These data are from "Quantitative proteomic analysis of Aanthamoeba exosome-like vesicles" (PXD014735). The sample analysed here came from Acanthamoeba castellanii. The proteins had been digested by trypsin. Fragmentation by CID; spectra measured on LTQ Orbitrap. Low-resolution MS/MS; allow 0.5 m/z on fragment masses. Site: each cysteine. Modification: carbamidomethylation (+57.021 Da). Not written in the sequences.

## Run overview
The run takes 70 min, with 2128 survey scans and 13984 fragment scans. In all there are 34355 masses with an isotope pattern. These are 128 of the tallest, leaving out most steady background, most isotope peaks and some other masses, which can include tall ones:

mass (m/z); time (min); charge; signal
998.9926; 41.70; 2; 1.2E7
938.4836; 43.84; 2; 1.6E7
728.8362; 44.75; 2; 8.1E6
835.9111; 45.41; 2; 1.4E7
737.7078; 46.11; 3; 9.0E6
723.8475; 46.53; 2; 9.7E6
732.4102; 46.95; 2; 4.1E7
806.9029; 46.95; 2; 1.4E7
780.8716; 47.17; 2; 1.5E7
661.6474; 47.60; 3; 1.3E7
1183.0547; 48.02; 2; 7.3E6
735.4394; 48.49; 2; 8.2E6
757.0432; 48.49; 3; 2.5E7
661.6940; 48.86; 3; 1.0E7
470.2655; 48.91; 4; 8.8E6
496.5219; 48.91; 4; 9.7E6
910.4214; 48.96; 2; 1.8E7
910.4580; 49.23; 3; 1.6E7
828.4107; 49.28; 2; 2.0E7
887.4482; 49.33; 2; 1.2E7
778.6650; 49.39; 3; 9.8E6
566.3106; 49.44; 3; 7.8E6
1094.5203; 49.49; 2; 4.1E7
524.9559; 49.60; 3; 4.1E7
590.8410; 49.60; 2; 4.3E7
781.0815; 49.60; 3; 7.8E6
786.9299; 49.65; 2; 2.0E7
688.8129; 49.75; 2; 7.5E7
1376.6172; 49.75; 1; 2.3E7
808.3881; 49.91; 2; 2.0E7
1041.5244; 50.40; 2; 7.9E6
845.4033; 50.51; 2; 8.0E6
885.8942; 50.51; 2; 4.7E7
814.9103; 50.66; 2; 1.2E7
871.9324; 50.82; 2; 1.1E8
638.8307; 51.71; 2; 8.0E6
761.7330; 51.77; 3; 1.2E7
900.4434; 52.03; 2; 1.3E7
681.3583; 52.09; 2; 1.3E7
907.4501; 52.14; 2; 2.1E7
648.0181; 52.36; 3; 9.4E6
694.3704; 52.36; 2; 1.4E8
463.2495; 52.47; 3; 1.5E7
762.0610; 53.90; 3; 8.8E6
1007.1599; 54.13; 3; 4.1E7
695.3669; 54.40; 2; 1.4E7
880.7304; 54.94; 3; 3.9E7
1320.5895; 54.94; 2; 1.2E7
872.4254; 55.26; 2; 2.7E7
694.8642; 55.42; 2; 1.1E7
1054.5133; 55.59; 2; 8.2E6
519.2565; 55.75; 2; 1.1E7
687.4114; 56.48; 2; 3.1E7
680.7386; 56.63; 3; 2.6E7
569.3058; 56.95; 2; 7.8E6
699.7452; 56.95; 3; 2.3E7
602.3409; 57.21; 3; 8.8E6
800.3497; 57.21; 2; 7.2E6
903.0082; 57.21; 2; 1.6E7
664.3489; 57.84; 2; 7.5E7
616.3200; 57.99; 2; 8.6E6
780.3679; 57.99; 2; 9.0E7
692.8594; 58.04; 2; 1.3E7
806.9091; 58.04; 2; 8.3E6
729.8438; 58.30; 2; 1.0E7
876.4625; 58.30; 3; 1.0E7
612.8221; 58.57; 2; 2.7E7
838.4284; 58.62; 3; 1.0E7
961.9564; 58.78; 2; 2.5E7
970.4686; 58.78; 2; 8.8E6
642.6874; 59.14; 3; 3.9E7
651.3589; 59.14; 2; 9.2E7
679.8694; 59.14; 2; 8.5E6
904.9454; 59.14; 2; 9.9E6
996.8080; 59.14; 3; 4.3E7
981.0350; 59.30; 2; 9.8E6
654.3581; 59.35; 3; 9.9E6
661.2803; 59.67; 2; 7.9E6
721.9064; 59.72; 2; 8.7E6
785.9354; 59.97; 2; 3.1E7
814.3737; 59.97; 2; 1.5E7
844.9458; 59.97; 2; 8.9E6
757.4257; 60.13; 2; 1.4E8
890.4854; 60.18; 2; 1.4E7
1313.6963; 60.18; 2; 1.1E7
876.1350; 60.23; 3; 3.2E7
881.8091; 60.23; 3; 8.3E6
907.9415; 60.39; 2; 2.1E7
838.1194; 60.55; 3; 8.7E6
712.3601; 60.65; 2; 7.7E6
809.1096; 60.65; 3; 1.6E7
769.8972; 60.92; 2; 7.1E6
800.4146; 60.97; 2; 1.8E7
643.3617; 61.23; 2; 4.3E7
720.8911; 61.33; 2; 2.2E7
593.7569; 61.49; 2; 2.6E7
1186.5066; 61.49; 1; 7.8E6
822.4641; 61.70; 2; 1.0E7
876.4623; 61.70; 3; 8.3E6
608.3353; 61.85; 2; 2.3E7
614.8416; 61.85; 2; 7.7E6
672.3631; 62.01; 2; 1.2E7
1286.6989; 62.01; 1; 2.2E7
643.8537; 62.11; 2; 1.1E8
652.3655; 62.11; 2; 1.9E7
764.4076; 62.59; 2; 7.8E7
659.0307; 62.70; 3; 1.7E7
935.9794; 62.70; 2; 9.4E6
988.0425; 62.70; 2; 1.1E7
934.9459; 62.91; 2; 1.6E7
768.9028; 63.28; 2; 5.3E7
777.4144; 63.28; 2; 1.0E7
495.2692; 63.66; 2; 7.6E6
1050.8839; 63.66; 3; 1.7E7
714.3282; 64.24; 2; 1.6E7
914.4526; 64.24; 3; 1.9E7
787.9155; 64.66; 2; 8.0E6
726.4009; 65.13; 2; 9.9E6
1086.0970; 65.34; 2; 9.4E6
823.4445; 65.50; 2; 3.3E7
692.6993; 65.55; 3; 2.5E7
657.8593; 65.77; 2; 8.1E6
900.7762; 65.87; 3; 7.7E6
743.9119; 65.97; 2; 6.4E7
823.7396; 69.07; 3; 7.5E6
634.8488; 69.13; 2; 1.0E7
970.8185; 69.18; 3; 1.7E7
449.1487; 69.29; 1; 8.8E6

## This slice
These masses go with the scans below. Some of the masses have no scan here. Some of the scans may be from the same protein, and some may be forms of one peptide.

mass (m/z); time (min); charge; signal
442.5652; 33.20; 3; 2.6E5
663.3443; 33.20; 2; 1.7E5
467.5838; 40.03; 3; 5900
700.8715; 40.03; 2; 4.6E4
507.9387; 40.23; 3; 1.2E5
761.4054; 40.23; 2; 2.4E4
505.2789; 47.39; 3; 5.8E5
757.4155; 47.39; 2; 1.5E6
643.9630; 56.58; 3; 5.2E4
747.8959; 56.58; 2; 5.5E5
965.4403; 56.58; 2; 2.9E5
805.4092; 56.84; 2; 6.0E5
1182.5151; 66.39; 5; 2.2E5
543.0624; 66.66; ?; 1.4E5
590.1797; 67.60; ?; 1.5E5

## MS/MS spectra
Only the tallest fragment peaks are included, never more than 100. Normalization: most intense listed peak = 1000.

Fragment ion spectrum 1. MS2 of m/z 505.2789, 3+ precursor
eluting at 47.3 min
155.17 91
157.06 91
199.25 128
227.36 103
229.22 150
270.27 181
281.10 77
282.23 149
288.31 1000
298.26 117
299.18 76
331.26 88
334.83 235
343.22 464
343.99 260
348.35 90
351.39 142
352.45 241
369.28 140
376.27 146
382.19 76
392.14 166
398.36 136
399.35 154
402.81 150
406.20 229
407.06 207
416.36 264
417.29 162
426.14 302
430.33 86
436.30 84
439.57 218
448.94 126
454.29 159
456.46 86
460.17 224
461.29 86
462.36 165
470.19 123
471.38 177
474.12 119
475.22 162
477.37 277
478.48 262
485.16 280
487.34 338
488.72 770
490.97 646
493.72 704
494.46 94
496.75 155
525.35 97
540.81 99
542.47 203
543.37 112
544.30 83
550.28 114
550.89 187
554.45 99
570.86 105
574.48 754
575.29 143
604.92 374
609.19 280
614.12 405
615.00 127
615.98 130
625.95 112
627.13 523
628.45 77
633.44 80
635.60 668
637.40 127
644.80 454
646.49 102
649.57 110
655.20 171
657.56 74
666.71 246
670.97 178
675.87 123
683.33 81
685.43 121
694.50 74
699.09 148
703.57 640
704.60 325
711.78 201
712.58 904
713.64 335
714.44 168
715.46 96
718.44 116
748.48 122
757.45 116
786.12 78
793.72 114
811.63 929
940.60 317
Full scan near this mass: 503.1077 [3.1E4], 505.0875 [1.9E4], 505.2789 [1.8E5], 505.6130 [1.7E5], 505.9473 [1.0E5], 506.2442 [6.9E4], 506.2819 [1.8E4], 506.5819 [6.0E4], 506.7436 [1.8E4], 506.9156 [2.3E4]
Possible sequences:
#1 LLADELGVEASQIR: 98%
From: aspartyl aminopeptidase (ACA1_366690, L8GM39)
Ion assignments:
b2	227.36
y2-H2O or a3	270.27
y2	288.31
b3	298.26
y3-H2O	398.36
y3-NH3	399.35
y3	416.36
y8 2+	430.33
b5 or y10-H2O 2+	542.47
y5	574.48
y5 M+1	575.29
b12-H2O 2+	604.92
y11 2+	609.19
b12 2+	614.12
y12 2+	644.80
b7-H2O	694.50
y6	703.57
y6 M+1	704.60
b7	712.58
b7 M+1	713.64
b8	811.63
b9	940.60

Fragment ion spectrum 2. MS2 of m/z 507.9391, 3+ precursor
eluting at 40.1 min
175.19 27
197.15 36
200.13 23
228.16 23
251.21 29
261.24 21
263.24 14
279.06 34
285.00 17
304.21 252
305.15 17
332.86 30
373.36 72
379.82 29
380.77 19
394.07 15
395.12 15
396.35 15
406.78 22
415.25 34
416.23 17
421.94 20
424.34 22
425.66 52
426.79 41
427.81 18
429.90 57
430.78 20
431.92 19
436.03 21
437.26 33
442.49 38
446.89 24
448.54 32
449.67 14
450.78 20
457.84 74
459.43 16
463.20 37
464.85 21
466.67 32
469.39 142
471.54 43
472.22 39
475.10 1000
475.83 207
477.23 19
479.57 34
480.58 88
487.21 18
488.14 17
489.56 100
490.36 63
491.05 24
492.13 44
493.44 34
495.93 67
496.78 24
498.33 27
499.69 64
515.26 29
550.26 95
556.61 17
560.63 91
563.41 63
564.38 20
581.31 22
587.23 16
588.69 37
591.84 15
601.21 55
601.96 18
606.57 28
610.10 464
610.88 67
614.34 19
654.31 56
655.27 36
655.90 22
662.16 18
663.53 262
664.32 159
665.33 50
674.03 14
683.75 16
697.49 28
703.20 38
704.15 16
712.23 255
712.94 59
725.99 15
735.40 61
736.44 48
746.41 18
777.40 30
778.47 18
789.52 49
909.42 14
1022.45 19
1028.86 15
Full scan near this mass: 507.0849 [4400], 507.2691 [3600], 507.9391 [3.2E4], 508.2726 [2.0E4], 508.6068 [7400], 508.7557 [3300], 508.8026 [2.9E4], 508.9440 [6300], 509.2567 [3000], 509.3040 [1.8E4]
Possible sequences:
#1 VPNLAIHLTSGDER: 99%
From: aspartyl aminopeptidase (ACA1_366690, L8GM39)
Ion assignments:
y1	175.19
b2	197.15
y2	304.21
b7 2+	373.36
b4	424.34
b8 2+	429.90
y8 2+	457.84
y13-H2O 3+ or y13-NH3 3+	469.39
y13 3+	475.10
b9 2+	480.58
y10 2+	550.26
y5	563.41
y5 M+1	564.38
b12 2+	610.10
y12 2+	663.53
y13 2+	712.23
y7	777.40
y7 M+1	778.47

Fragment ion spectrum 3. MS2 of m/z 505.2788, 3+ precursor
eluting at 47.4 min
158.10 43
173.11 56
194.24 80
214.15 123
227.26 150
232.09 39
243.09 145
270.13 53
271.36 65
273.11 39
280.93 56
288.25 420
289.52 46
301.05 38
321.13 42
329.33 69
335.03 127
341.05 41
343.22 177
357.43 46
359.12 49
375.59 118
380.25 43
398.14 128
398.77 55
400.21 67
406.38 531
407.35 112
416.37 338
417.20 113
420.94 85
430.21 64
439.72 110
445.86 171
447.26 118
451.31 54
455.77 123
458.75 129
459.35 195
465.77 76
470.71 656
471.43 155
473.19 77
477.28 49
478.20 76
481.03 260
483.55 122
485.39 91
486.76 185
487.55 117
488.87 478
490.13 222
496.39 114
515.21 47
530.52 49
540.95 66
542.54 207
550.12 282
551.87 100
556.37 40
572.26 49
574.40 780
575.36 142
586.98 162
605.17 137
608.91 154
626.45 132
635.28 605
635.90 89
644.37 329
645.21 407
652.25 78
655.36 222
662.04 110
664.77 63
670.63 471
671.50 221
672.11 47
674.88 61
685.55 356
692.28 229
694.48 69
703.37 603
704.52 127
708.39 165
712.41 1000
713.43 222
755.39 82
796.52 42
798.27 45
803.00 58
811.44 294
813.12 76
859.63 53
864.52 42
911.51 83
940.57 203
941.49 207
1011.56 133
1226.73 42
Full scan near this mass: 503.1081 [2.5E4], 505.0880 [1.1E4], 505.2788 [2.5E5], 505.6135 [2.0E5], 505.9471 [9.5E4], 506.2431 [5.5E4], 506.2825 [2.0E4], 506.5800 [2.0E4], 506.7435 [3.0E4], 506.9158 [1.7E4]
Same precursor as scan 1 and at about the same time. The peaks in common include that scan's b9, y2, y3, y5, y6, y8 2+, y11 2+ and y12 2+.
Possible sequences:
#1 LLADELGVEASQIR: 99%
From: aspartyl aminopeptidase (ACA1_366690, L8GM39)
Ion assignments:
y1-NH3	158.10
b2	227.26
y2	288.25
b8 2+	406.38
y3	416.37
y3 M+1	417.20
y8 2+	430.21
b9 2+	470.71
y9 2+	486.76
b11-H2O 2+	540.95
b11 2+	550.12
y5-H2O	556.37
y5	574.40
y5 M+1	575.36
y11 2+	608.91
y12 2+	644.37
b6	655.36
b13 2+	670.63
b7-H2O	694.48
y6	703.37
y6 M+1	704.52
b7	712.41
b7 M+1	713.43
b8	811.44
y8	859.63
b9	940.57
b10	1011.56
b12	1226.73

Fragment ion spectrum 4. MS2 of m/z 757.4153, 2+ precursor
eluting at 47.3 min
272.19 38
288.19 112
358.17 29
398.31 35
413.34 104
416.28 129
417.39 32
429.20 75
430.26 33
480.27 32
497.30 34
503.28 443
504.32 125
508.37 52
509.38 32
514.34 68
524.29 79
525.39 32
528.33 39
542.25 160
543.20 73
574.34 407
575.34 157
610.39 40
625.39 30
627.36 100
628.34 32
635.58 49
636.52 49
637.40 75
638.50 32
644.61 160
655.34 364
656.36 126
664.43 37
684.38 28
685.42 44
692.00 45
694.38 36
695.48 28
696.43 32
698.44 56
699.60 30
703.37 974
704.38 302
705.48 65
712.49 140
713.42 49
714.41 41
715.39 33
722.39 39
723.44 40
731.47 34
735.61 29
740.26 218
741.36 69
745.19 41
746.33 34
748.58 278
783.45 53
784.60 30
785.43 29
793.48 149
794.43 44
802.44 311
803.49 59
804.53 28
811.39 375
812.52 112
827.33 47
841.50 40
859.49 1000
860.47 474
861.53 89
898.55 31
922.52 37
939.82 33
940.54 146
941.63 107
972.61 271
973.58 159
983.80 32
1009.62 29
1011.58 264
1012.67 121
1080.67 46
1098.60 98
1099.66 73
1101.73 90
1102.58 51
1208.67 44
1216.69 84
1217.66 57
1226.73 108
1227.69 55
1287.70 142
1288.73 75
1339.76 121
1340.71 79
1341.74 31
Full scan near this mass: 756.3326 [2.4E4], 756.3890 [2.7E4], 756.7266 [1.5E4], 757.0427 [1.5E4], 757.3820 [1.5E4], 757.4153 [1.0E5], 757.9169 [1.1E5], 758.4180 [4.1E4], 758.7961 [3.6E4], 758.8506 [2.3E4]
Same neutral mass as scan 1, in a different charge state and at about the same time. Shared peaks include that scan's b7, b8, b9, y2, y3, y5, y6 and y12 2+.
Possible sequences:
#1 LLADELGVEASQIR: 99%
From: aspartyl aminopeptidase (ACA1_366690, L8GM39)
Ion assignments:
y2	288.19
y3-H2O	398.31
b4	413.34
y3	416.28
y3 M+1	417.39
y4	503.28
y4 M+1	504.32
a5	514.34
b5-H2O	524.29
b5-H2O M+1	525.39
b5	542.25
b5 M+1	543.20
y5	574.34
y5 M+1	575.34
a6	627.36
b6-H2O	637.40
b6-H2O M+1	638.50
y12 2+	644.61
b6	655.34
b6 M+1	656.36
a7	684.38
y6-H2O	685.42
b7-H2O	694.38
y6	703.37
y6 M+1	704.38
b7	712.49
b7 M+1	713.42
p-H2O 2+	748.58
a8	783.45
b8-H2O	793.48
b8-H2O M+1	794.43
y7	802.44
y7 M+1	803.49
b8	811.39
b8 M+1	812.52
y8-H2O	841.50
y8	859.49
y8 M+1	860.47
b9-H2O	922.52
b9	940.54
b9 M+1	941.63
y9	972.61
y9 M+1	973.58
b10	1011.58
b10 M+1	1012.67
b11-H2O	1080.67
b11	1098.60
b11 M+1	1099.66
y10	1101.73
y10 M+1	1102.58
b12-H2O	1208.67
y11	1216.69
y11 M+1	1217.66
b12	1226.73
b12 M+1	1227.69
y12	1287.70
y12 M+1	1288.73
b13	1339.76
b13 M+1	1340.71

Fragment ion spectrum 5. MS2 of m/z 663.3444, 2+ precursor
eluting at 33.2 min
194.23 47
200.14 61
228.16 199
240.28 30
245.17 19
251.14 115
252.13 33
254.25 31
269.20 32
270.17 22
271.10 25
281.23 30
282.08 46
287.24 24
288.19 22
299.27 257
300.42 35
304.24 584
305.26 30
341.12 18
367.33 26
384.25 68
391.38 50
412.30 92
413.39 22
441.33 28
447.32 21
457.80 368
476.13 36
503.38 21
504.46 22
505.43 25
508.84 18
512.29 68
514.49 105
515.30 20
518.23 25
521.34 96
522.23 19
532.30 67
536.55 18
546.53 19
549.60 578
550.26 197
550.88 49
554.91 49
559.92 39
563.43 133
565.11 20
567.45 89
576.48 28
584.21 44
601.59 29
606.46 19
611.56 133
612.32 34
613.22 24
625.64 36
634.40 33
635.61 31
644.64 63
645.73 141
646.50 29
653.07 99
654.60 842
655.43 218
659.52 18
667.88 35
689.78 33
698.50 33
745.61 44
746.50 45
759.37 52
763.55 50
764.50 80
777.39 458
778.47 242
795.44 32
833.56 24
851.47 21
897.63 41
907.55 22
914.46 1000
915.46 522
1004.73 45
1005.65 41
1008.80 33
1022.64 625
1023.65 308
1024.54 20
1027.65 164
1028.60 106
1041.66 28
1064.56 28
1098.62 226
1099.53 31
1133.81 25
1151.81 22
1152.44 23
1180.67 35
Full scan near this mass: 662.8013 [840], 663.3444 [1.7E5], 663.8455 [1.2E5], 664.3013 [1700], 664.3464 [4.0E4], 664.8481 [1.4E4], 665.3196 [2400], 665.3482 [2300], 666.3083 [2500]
Against scan 2, the neutral mass is about 196.12 Da lighter. Shared peaks include scan 2's y2, y5, y7, y8 2+ and y10 2+. Shifted by that mass: scan 2's b4 to 228.16 (b2 here).
Possible sequences:
#1 NLAIHLTSGDER: 99%
From: aspartyl aminopeptidase (ACA1_366690, L8GM39)
Ion assignments:
a2	200.14
b2	228.16
b3-H2O	281.23
y2-NH3	287.24
b3	299.27
y2	304.24
a4	384.25
b4	412.30
b4 M+1	413.39
y8 2+	457.80
y9 2+	514.49
a5	521.34
b5-NH3	532.30
y10 2+	550.26
y5	563.43
p-H2O 2+	654.60
b7-H2O	745.61
b7-NH3	746.50
y7-H2O	759.37
b7	763.55
y7	777.39
y7 M+1	778.47
b8-NH3	833.56
b9	907.55
y8	914.46
y8 M+1	915.46
b10	1022.64
b10 M+1	1023.65
y9	1027.65
y9 M+1	1028.60
y10	1098.62
y10 M+1	1099.53

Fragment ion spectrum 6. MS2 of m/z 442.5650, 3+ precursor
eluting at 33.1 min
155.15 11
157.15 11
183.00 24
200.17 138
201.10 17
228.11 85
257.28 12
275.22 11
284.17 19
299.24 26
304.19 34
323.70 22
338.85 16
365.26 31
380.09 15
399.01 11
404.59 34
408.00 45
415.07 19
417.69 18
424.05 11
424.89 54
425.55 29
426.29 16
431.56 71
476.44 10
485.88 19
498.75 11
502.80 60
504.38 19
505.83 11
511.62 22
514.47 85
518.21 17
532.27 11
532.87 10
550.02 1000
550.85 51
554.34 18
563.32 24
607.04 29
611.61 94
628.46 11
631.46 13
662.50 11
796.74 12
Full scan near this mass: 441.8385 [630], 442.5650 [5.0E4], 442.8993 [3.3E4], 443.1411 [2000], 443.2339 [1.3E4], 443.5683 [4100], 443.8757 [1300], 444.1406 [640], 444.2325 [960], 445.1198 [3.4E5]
Same neutral mass as scan 5, in a different charge state and at about the same time. The peaks in common include scan 5's b2, b3, y2, y5, y9 2+ and y10 2+.
Possible sequences:
#1 NLAIHLTSGDER: 99%
From: aspartyl aminopeptidase (ACA1_366690, L8GM39)
Ion assignments:
a2	200.17
b2	228.11
b3	299.24
y2	304.19
b10-H2O 2+	502.80
y9 2+	514.47
y10 2+	550.02
y5	563.32

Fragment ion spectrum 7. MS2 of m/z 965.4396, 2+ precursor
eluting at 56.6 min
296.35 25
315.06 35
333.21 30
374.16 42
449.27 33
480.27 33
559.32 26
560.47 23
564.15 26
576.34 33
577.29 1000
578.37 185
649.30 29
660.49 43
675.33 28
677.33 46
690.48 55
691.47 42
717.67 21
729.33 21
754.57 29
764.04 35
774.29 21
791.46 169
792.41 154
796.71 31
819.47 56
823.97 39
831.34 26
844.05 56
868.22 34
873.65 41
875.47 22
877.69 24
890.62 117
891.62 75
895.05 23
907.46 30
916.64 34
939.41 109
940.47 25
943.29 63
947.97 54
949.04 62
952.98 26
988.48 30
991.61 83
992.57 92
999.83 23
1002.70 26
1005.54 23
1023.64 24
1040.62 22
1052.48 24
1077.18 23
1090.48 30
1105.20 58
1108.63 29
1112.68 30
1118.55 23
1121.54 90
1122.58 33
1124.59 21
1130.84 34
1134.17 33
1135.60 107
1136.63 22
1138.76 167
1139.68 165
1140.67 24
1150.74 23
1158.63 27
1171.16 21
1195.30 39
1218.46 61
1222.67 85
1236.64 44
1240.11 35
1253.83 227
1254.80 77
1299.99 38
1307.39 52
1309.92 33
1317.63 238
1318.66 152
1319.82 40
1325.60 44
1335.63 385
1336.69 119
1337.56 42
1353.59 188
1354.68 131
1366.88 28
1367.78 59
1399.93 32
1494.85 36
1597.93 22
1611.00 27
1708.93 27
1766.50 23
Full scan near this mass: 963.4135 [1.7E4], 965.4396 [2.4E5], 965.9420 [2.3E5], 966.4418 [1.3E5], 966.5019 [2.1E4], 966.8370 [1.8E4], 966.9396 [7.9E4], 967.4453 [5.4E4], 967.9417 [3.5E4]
Possible sequences:
#1 CCDQLDFTVTIPFEGK: 99%
From: DUF4773 domain-containing protein (ACA1_068890, L8HDN4)
Ion assignments:
y3	333.21
y4	480.27
y5-H2O	559.32
b4	564.15
y5	577.29
y5 M+1	578.37
a5	649.30
b5	677.33
y6	690.48
b6-H2O	774.29
y7	791.46
y8-NH3	873.65
y8	890.62
y8 M+1	891.62
b7	939.41
b7 M+1	940.47
y9	991.61
b8	1040.62
b9-H2O	1121.54
y10	1138.76
b10-H2O	1222.67
y11-NH3	1236.64
y11	1253.83
y11 M+1	1254.80
b11-H2O	1335.63
b11	1353.59
b11 M+1	1354.68
y12	1366.88
y13	1494.85
b13	1597.93
b14-H2O	1708.93

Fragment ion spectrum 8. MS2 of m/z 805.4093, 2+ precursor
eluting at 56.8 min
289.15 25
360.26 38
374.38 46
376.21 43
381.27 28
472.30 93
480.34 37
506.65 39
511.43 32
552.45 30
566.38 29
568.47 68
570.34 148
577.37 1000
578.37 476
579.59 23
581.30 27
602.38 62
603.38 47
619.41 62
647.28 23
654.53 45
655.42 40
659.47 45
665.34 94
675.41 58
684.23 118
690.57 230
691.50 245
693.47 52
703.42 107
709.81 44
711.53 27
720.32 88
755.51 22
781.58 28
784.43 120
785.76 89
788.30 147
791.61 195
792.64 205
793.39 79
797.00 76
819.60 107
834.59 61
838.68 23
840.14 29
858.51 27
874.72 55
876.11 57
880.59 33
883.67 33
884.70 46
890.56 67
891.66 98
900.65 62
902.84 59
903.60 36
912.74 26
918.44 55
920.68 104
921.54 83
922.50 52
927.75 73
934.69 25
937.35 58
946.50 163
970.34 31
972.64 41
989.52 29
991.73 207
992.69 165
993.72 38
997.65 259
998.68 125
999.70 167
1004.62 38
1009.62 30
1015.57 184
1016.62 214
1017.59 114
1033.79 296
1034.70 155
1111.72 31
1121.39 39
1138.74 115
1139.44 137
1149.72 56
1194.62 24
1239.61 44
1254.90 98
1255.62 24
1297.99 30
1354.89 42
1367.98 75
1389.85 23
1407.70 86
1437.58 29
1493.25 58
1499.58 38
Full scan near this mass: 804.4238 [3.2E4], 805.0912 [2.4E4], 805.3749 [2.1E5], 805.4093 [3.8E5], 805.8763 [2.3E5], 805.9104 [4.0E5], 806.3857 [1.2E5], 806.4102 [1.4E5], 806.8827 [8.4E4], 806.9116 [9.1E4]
Against scan 7, the neutral mass is about 320.06 Da lighter. Shared peaks include that scan's y4, y5, y6, y7, y9 and y10. Moved by the same mass: that scan's b7 to 619.41 (b5 here), b11 to 1033.79 (b9 here).
Possible sequences:
#1 DQLDFTVTIPFEGK: 99%
From: DUF4773 domain-containing protein (ACA1_068890, L8HDN4)
Ion assignments:
b4	472.30
y4	480.34
y5	577.37
y5 M+1	578.37
b5-NH3	602.38
b5	619.41
y12 2+	684.23
y6	690.57
b6-NH3	703.42
y7	791.61
b7	819.60
b8	920.68
y9	991.73
y9 M+1	992.69
b9-H2O	1015.57
b9-NH3	1016.62
b9-NH3 M+1	1017.59
b9	1033.79
b9 M+1	1034.70
y10	1138.74
b12-NH3	1389.85

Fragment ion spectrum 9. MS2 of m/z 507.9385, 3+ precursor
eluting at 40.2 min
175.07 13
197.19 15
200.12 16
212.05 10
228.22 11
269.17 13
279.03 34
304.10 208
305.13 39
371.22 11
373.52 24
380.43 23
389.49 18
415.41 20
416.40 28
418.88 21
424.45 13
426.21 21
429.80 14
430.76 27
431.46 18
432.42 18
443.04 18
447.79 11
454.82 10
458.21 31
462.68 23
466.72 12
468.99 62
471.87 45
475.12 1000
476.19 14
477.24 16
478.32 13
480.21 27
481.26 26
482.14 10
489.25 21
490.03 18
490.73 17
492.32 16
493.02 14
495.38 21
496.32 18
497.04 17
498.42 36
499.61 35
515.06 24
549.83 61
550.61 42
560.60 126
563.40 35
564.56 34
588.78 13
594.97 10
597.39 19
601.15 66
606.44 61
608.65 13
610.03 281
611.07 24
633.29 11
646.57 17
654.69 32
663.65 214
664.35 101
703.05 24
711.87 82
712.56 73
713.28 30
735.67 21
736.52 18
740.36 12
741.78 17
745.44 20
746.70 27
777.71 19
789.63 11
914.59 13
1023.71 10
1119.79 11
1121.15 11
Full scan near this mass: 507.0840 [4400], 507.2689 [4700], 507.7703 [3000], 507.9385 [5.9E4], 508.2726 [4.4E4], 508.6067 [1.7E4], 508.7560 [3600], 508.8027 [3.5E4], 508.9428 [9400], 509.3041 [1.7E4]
Same precursor as scan 2 and at about the same time. Recurring here: scan 2's b7 2+, b12 2+, y2, y5, y10 2+, y12 2+, y13 2+ and y13 3+.
Possible sequences:
#1 VPNLAIHLTSGDER: 99%
From: aspartyl aminopeptidase (ACA1_366690, L8GM39)
Ion assignments:
y2	304.10
b7 2+	373.52
y13 3+	475.12
b5	495.38
y10 2+	549.83
y5	563.40
y11 2+	606.44
b12 2+	610.03
y12 2+	663.65
y6	664.35
y13 2+	711.87

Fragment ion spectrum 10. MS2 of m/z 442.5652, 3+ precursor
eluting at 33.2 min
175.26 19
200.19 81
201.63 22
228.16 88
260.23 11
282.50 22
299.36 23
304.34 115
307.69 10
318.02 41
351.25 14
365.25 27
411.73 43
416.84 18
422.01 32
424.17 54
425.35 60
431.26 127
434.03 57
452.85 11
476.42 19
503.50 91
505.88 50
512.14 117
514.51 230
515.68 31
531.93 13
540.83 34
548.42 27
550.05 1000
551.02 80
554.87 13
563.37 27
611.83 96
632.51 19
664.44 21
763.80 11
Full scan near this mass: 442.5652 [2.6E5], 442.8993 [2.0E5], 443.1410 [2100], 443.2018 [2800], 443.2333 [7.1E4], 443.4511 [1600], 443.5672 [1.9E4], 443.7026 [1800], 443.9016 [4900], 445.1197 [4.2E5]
The same neutral mass as scan 5, at another charge and at about the same time. Shared peaks include that scan's b2, b3, y2, y5, y9 2+ and y10 2+.
Possible sequences:
#1 NLAIHLTSGDER: 99%
From: aspartyl aminopeptidase (ACA1_366690, L8GM39)
Ion assignments:
a2	200.19
b2	228.16
b3	299.36
y2	304.34
b10 2+	512.14
y9 2+	514.51
y10 2+	550.05
y5	563.37
y6	664.44

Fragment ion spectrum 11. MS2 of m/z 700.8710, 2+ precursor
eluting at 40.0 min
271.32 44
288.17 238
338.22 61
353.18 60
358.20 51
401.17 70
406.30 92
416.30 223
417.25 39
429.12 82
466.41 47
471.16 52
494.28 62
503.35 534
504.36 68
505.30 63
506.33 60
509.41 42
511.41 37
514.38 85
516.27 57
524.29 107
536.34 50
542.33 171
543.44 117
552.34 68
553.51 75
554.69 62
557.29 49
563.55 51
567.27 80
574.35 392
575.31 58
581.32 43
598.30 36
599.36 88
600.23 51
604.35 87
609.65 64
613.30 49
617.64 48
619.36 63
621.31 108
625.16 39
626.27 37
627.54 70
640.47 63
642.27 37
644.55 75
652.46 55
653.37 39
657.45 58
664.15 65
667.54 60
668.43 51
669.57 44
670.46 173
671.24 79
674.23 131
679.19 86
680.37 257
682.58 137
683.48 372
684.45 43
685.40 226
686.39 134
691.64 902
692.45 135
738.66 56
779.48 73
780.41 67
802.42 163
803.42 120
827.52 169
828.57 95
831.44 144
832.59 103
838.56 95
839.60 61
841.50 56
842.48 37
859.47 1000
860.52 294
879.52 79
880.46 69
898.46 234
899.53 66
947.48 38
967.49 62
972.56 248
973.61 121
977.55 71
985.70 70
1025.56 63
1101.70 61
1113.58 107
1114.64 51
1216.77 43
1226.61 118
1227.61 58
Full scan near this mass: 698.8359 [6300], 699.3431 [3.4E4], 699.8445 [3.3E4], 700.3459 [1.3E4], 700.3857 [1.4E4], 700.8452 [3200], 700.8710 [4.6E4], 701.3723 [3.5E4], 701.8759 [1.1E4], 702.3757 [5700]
Against scan 3, the neutral mass is about 113.09 Da lighter. The peaks in common include scan 3's y2, y3, y5 and y8. Shifted by that mass: that scan's b6 to 542.33 (b5 here), b7 to 599.36 (b6 here), b9 to 827.52 (b8 here), b10 to 898.46 (b9 here), b12 to 1113.58 (b11 here).
Possible sequences:
#1 LADELGVEASQIR: 99%
From: aspartyl aminopeptidase (ACA1_366690, L8GM39)
Ion assignments:
y2	288.17
a4	401.17
y3	416.30
y3 M+1	417.25
b4	429.12
y4	503.35
y4 M+1	504.36
a5	514.38
b5-H2O	524.29
b5	542.33
y5-NH3	557.29
y5	574.35
y5 M+1	575.31
b6-H2O	581.32
b6	599.36
b7-H2O	680.37
y6-H2O	685.40
p-H2O 2+	691.64
y7	802.42
b8	827.52
b8 M+1	828.57
y8-H2O	841.50
y8	859.47
y8 M+1	860.52
b9	898.46
b9 M+1	899.53
b10-H2O	967.49
y9	972.56
y9 M+1	973.61
b11	1113.58
b11 M+1	1114.64
b12	1226.61
b12 M+1	1227.61

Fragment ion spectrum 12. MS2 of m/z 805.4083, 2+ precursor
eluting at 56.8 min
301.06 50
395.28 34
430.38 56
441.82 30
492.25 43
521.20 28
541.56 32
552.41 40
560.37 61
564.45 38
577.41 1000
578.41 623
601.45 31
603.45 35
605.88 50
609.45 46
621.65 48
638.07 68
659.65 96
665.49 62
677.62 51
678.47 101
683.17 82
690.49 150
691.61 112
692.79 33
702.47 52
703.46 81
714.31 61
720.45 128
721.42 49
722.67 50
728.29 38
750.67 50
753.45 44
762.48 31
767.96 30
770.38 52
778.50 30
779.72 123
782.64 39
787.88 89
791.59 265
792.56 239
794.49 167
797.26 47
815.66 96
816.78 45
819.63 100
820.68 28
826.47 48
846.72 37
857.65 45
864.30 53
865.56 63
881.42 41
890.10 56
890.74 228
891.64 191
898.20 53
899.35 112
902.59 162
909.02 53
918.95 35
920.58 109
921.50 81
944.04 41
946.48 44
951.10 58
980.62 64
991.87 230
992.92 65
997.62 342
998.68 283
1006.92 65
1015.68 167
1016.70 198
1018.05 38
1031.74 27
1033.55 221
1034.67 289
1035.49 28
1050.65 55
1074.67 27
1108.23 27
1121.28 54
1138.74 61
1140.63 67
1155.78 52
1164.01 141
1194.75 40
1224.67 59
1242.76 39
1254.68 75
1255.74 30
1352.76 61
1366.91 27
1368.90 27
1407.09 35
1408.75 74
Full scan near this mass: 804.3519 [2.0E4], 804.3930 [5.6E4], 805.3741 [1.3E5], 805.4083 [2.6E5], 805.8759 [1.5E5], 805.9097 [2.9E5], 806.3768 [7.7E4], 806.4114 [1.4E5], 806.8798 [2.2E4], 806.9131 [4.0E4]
The same precursor as scan 8 and at about the same time. Recurring here: scan 8's b7, b8, b9, y5, y6, y7, y9 and y10.
Possible sequences:
#1 DQLDFTVTIPFEGK: 99%
From: DUF4773 domain-containing protein (ACA1_068890, L8HDN4)
Ion assignments:
y5-NH3	560.37
y5	577.41
b5-H2O	601.45
y6	690.49
b6-H2O	702.47
b6-NH3	703.46
b6	720.45
b6 M+1	721.42
y7	791.59
b7	819.63
b7 M+1	820.68
y8	890.74
b8-H2O	902.59
b8	920.58
b8 M+1	921.50
y9	991.87
y9 M+1	992.92
b9-H2O	1015.68
b9-NH3	1016.70
b9	1033.55
y10	1138.74
y12	1366.91

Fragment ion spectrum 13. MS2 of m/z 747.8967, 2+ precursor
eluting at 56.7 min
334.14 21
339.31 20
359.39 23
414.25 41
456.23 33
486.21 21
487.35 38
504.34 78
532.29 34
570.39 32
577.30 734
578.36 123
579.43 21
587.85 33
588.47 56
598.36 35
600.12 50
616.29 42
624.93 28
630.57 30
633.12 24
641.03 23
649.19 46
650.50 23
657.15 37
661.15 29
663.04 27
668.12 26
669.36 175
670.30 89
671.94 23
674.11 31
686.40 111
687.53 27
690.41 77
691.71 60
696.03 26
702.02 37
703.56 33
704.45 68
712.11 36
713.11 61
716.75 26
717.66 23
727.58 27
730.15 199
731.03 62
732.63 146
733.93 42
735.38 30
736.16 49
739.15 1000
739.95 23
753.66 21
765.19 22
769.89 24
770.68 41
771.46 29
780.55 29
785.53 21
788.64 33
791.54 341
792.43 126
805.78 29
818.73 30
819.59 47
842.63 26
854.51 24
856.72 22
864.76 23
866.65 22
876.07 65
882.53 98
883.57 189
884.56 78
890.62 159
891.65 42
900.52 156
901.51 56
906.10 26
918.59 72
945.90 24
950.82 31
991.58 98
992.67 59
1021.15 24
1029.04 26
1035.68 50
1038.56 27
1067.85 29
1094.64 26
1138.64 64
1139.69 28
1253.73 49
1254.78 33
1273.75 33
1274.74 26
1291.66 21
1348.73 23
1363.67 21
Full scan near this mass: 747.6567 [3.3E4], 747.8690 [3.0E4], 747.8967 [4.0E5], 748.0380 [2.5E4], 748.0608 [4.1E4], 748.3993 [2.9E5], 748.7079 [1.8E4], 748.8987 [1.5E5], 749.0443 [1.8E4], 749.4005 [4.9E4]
Compared with scan 12, this peptide measures about 115.02 Da lighter. Shared peaks include scan 12's y5, y6, y7, y8, y9 and y10. Shifted by that mass: that scan's b7 to 704.45 (b6 here), b9 to 918.59 (b8 here).
Possible sequences:
#1 QLDFTVTIPFEGK: 99%
From: DUF4773 domain-containing protein (ACA1_068890, L8HDN4)
Ion assignments:
b3-H2O	339.31
b4-NH3	487.35
b4	504.34
y5	577.30
y5 M+1	578.36
b6-H2O	686.40
b6-H2O M+1	687.53
y6	690.41
b6	704.45
p-H2O 2+	739.15
y7	791.54
y7 M+1	792.43
y8	890.62
y8 M+1	891.65
b8-H2O	900.52
b8	918.59
y9	991.58
y9 M+1	992.67
y10	1138.64
y10 M+1	1139.69
y11	1253.73
y11 M+1	1254.78
b11-H2O	1273.75
b11	1291.66
b12	1348.73

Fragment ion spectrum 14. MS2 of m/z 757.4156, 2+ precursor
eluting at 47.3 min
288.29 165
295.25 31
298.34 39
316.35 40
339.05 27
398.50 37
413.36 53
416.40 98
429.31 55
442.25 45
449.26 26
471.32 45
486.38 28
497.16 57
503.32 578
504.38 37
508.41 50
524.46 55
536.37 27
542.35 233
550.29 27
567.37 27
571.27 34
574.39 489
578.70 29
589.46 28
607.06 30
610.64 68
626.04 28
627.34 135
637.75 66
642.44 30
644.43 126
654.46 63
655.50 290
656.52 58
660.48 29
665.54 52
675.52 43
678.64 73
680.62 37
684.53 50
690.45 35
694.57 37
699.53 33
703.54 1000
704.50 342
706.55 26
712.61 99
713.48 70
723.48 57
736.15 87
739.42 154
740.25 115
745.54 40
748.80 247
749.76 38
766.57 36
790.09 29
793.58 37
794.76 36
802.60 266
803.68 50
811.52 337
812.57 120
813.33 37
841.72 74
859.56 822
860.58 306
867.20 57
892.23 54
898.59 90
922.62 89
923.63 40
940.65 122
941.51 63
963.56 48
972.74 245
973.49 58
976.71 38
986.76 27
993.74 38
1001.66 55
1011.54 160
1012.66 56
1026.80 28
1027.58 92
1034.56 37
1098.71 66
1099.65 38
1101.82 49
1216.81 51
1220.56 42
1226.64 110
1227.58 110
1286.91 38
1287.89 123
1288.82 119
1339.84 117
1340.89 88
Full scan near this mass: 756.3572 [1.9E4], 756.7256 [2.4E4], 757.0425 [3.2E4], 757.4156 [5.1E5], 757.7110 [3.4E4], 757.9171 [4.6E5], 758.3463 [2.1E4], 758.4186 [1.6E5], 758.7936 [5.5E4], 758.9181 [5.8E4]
The same precursor as scan 4 and at about the same time. Shared peaks include that scan's y6, y7, y8, y9, y10, y11, y12 and y12 2+.
Possible sequences:
#1 LLADELGVEASQIR: 99%
From: aspartyl aminopeptidase (ACA1_366690, L8GM39)
Ion assignments:
y2	288.29
b3	298.34
b4	413.36
y3	416.40
y4-NH3	486.38
y4	503.32
y4 M+1	504.38
b5-H2O	524.46
b5	542.35
y5	574.39
a6	627.34
y12 2+	644.43
b6	655.50
b6 M+1	656.52
b7-H2O	694.57
y6	703.54
y6 M+1	704.50
b7	712.61
p-H2O 2+	748.80
b8-H2O	793.58
y7	802.60
y7 M+1	803.68
b8	811.52
b8 M+1	812.57
y8	859.56
y8 M+1	860.58
b9-H2O	922.62
b9-H2O M+1	923.63
b9	940.65
b9 M+1	941.51
y9	972.74
b10-H2O	993.74
b10	1011.54
b10 M+1	1012.66
b11	1098.71
b11 M+1	1099.65
y10	1101.82
y11	1216.81
b12	1226.64
y12	1287.89
y12 M+1	1288.82
b13	1339.84
b13 M+1	1340.89

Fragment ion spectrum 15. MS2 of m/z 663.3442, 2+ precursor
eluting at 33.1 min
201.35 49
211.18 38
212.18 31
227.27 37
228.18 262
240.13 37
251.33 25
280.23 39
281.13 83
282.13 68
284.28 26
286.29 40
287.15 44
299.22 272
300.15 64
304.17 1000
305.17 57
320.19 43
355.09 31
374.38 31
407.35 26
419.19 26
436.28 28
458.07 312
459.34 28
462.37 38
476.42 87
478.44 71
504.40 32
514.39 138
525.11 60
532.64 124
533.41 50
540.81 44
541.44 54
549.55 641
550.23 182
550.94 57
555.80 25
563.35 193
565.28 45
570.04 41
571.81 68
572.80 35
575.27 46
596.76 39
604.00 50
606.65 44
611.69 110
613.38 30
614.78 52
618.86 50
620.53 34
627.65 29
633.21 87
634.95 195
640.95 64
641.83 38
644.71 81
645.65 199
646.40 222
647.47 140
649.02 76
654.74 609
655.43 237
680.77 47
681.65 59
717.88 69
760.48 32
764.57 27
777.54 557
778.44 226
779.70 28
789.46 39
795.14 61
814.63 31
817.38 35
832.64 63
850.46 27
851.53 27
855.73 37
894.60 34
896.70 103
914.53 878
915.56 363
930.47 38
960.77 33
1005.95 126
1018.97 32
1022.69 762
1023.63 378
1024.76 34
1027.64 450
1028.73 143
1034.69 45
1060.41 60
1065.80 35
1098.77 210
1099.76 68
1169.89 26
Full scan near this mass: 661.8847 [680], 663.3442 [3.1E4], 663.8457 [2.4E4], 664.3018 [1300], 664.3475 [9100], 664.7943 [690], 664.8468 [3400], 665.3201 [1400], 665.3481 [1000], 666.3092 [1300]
Same neutral mass as scan 10, at another charge and at about the same time. The peaks in common include scan 10's b2, b3, y2, y5, y9 2+ and y10 2+.
Possible sequences:
#1 NLAIHLTSGDER: 99%
From: aspartyl aminopeptidase (ACA1_366690, L8GM39)
Ion assignments:
b2-NH3	211.18
b2	228.18
b3-H2O	281.13
y2-H2O	286.29
b3	299.22
y2	304.17
y3	419.19
y8 2+	458.07
y4-NH3	459.34
y4	476.42
y9 2+	514.39
b5	549.55
y10 2+	550.23
y5	563.35
y6-H2O	646.40
p-H2O 2+	654.74
y7-NH3	760.48
y7	777.54
y7 M+1	778.44
b8-H2O	832.64
b8	850.46
y8	914.53
y8 M+1	915.56
b10	1022.69
b10 M+1	1023.63
y9	1027.64
y9 M+1	1028.73
y10	1098.77
y10 M+1	1099.76

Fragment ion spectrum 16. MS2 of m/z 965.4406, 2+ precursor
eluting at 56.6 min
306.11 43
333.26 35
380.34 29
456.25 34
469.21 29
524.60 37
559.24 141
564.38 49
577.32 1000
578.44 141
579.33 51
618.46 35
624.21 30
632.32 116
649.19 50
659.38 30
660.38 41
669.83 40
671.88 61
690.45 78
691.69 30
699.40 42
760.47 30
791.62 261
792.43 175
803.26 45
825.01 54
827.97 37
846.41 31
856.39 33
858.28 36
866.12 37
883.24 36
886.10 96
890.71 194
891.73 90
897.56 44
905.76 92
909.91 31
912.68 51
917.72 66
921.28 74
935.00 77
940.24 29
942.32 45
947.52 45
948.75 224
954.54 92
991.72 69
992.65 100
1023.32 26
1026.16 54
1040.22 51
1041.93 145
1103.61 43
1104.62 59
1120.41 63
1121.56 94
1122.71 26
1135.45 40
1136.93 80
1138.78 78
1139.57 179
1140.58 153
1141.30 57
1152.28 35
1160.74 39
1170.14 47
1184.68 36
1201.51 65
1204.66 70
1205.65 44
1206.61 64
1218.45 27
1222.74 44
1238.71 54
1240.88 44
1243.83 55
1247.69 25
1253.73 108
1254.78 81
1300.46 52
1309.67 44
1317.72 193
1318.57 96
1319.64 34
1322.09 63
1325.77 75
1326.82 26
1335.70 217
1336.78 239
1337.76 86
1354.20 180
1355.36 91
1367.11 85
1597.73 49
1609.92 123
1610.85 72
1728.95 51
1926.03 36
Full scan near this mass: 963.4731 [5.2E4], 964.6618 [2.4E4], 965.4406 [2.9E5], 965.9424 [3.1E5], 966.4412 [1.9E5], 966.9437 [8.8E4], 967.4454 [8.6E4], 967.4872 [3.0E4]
Same precursor as scan 7 and at about the same time. Shared peaks include that scan's y5, y6, y7, y8, y9, y10, y11 and y12.
Possible sequences:
#1 CCDQLDFTVTIPFEGK: 99%
From: DUF4773 domain-containing protein (ACA1_068890, L8HDN4)
Ion assignments:
y3	333.26
b4	564.38
y5	577.32
y5 M+1	578.44
b5-H2O	659.38
b5-NH3	660.38
y6	690.45
y7	791.62
y8	890.71
y8 M+1	891.73
y9	991.72
b8-NH3	1023.32
b9-H2O	1121.56
b9-H2O M+1	1122.71
y10	1138.78
b9	1139.57
b9 M+1	1140.58
b10-H2O	1222.74
y11	1253.73
y11 M+1	1254.78
b11-H2O	1335.70
b11-NH3	1336.78
b11-NH3 M+1	1337.76
y12	1367.11
b13	1597.73
y14	1609.92
y14 M+1	1610.85

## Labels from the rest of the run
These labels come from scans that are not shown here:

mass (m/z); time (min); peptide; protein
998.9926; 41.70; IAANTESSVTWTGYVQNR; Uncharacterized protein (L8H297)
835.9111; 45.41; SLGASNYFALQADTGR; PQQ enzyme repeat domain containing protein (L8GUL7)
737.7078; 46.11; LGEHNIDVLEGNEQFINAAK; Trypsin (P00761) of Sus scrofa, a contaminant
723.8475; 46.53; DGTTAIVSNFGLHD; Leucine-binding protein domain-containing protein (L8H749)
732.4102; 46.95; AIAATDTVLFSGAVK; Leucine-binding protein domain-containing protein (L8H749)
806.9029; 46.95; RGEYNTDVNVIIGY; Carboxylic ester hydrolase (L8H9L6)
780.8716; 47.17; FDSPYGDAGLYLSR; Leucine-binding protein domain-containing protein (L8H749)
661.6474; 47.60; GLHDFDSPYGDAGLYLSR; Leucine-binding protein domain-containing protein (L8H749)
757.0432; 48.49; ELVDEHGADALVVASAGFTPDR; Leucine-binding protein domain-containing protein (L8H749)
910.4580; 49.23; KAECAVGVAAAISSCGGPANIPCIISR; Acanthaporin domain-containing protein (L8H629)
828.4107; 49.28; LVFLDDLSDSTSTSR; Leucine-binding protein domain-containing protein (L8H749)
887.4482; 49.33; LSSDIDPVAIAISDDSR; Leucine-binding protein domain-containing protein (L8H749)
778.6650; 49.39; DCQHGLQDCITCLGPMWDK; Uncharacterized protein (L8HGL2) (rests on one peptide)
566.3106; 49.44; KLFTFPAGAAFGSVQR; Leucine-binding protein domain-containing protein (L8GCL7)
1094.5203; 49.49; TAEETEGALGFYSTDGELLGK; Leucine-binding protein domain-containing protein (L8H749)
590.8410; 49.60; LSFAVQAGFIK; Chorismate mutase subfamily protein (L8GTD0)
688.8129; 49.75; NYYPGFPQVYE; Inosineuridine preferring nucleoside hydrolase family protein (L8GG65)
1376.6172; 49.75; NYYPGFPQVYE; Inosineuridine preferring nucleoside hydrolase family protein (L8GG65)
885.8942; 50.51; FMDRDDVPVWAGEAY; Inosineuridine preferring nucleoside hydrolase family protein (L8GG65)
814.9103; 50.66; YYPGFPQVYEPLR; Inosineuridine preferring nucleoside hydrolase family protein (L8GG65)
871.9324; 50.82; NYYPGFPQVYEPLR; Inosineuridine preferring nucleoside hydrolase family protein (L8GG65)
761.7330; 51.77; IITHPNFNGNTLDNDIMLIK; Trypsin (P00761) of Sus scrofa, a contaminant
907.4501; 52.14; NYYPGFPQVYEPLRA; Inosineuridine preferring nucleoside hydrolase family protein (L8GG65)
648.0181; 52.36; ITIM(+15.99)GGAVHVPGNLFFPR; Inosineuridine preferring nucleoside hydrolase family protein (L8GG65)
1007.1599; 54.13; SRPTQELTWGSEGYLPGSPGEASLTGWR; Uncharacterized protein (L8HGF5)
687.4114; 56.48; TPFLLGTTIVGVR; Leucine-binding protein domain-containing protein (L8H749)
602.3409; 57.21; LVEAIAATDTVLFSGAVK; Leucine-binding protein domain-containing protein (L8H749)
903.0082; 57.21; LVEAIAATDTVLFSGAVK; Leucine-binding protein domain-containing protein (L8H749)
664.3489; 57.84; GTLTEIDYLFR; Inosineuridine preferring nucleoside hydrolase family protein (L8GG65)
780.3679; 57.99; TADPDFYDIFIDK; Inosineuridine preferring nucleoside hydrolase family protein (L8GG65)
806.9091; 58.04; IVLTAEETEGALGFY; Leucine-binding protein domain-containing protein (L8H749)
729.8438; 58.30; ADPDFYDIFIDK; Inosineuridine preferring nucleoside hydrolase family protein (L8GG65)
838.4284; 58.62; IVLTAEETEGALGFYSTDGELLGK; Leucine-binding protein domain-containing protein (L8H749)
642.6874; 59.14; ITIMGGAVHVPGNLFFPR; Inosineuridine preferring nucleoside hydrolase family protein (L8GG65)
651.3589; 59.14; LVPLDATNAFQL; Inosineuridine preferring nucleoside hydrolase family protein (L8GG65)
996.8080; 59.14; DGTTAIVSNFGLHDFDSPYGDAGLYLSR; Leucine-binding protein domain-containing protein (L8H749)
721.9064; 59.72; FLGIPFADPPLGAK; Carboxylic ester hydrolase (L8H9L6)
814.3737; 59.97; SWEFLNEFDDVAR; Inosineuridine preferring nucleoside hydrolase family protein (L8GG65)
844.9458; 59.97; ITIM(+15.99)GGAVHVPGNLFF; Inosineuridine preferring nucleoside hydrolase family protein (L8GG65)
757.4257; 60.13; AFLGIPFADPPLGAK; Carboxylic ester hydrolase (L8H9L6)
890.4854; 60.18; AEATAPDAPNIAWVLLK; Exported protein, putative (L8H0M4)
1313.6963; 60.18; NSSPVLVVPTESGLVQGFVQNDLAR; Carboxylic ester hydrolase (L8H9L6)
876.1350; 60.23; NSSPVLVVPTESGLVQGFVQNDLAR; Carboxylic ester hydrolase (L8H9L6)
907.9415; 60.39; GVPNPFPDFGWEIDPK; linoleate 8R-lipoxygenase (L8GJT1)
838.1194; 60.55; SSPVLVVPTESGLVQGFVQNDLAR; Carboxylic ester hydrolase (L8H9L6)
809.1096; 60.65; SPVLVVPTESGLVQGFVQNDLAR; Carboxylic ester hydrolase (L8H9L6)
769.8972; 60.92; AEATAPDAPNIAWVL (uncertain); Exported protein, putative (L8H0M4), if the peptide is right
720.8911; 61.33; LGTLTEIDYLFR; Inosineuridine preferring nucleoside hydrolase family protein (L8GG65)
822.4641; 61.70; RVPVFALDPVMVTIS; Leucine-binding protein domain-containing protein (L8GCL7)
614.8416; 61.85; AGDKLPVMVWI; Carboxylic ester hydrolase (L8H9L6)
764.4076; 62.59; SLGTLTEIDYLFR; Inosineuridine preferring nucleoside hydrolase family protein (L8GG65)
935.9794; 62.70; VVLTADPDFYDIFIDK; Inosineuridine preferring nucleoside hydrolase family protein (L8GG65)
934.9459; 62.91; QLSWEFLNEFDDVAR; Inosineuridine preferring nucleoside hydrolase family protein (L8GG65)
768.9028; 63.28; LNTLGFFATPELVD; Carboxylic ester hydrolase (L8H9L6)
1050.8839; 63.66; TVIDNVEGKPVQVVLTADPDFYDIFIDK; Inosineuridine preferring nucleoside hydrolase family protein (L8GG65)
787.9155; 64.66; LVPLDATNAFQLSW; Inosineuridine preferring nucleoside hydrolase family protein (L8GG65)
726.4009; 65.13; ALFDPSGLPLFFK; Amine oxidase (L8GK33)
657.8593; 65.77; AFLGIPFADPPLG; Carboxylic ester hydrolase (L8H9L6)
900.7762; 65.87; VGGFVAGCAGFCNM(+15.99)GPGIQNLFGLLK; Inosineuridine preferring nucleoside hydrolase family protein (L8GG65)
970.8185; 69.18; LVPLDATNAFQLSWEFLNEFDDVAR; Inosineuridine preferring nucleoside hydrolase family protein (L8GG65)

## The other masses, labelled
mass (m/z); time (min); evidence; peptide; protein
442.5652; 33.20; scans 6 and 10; NLAIHLTSGDER; aspartyl aminopeptidase (L8GM39)
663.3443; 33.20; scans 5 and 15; NLAIHLTSGDER; aspartyl aminopeptidase (L8GM39)
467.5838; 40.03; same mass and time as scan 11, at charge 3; LADELGVEASQIR; aspartyl aminopeptidase (L8GM39)
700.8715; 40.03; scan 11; LADELGVEASQIR; aspartyl aminopeptidase (L8GM39)
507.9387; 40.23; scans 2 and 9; VPNLAIHLTSGDER; aspartyl aminopeptidase (L8GM39)
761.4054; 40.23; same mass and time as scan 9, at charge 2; VPNLAIHLTSGDER; aspartyl aminopeptidase (L8GM39)
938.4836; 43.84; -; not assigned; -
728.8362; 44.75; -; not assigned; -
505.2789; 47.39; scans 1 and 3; LLADELGVEASQIR; aspartyl aminopeptidase (L8GM39)
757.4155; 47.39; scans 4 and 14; LLADELGVEASQIR; aspartyl aminopeptidase (L8GM39)
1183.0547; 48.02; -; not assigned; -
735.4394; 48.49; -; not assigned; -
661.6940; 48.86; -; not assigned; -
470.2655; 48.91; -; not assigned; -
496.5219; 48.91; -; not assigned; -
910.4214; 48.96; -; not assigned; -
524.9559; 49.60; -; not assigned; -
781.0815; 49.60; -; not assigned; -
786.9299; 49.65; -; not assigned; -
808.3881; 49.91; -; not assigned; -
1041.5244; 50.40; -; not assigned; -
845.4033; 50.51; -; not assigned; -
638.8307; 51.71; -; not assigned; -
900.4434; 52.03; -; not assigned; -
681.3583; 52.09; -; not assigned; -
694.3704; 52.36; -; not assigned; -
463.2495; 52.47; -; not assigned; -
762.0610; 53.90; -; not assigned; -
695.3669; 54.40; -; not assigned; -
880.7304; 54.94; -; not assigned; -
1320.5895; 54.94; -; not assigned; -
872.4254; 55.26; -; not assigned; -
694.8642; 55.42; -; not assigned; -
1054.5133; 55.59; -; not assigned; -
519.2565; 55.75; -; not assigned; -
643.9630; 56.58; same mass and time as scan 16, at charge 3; CCDQLDFTVTIPFEGK; DUF4773 domain-containing protein (L8HDN4)
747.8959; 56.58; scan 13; QLDFTVTIPFEGK; DUF4773 domain-containing protein (L8HDN4)
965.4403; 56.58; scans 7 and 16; CCDQLDFTVTIPFEGK; DUF4773 domain-containing protein (L8HDN4)
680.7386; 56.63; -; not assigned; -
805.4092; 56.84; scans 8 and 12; DQLDFTVTIPFEGK; DUF4773 domain-containing protein (L8HDN4)
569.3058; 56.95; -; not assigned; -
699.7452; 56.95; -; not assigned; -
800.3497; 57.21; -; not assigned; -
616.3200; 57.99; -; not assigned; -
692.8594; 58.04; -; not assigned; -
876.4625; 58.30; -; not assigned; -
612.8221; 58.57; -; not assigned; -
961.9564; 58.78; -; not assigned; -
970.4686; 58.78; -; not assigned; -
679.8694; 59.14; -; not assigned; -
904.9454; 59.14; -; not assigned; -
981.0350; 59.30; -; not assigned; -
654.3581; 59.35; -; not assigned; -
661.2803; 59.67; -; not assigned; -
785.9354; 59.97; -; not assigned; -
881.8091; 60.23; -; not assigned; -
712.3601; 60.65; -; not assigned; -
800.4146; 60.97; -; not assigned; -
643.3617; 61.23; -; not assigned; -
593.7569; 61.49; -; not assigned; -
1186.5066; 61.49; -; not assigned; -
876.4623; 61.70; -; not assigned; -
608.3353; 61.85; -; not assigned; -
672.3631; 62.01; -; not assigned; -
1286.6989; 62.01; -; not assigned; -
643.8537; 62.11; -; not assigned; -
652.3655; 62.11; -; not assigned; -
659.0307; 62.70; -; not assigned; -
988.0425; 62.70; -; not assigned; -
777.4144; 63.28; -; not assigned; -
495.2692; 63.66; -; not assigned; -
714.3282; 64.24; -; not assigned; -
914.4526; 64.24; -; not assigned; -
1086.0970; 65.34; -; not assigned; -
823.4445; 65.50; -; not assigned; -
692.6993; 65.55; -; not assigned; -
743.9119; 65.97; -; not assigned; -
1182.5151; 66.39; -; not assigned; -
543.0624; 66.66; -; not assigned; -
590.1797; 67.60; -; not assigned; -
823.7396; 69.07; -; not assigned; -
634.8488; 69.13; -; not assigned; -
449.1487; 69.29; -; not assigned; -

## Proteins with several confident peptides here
- Scans 1, 2, 3, 4, 5, 6, 9, 10, 11, 14 and 15: 4 peptides of aspartyl aminopeptidase (ACA1_366690, L8GM39). These scans cover residues 64-77 and 118-131 of its 372 residues.
- Scans 7, 8, 12, 13 and 16: 3 peptides of DUF4773 domain-containing protein (ACA1_068890, L8HDN4). These scans cover residues 49-64 of its 161 residues.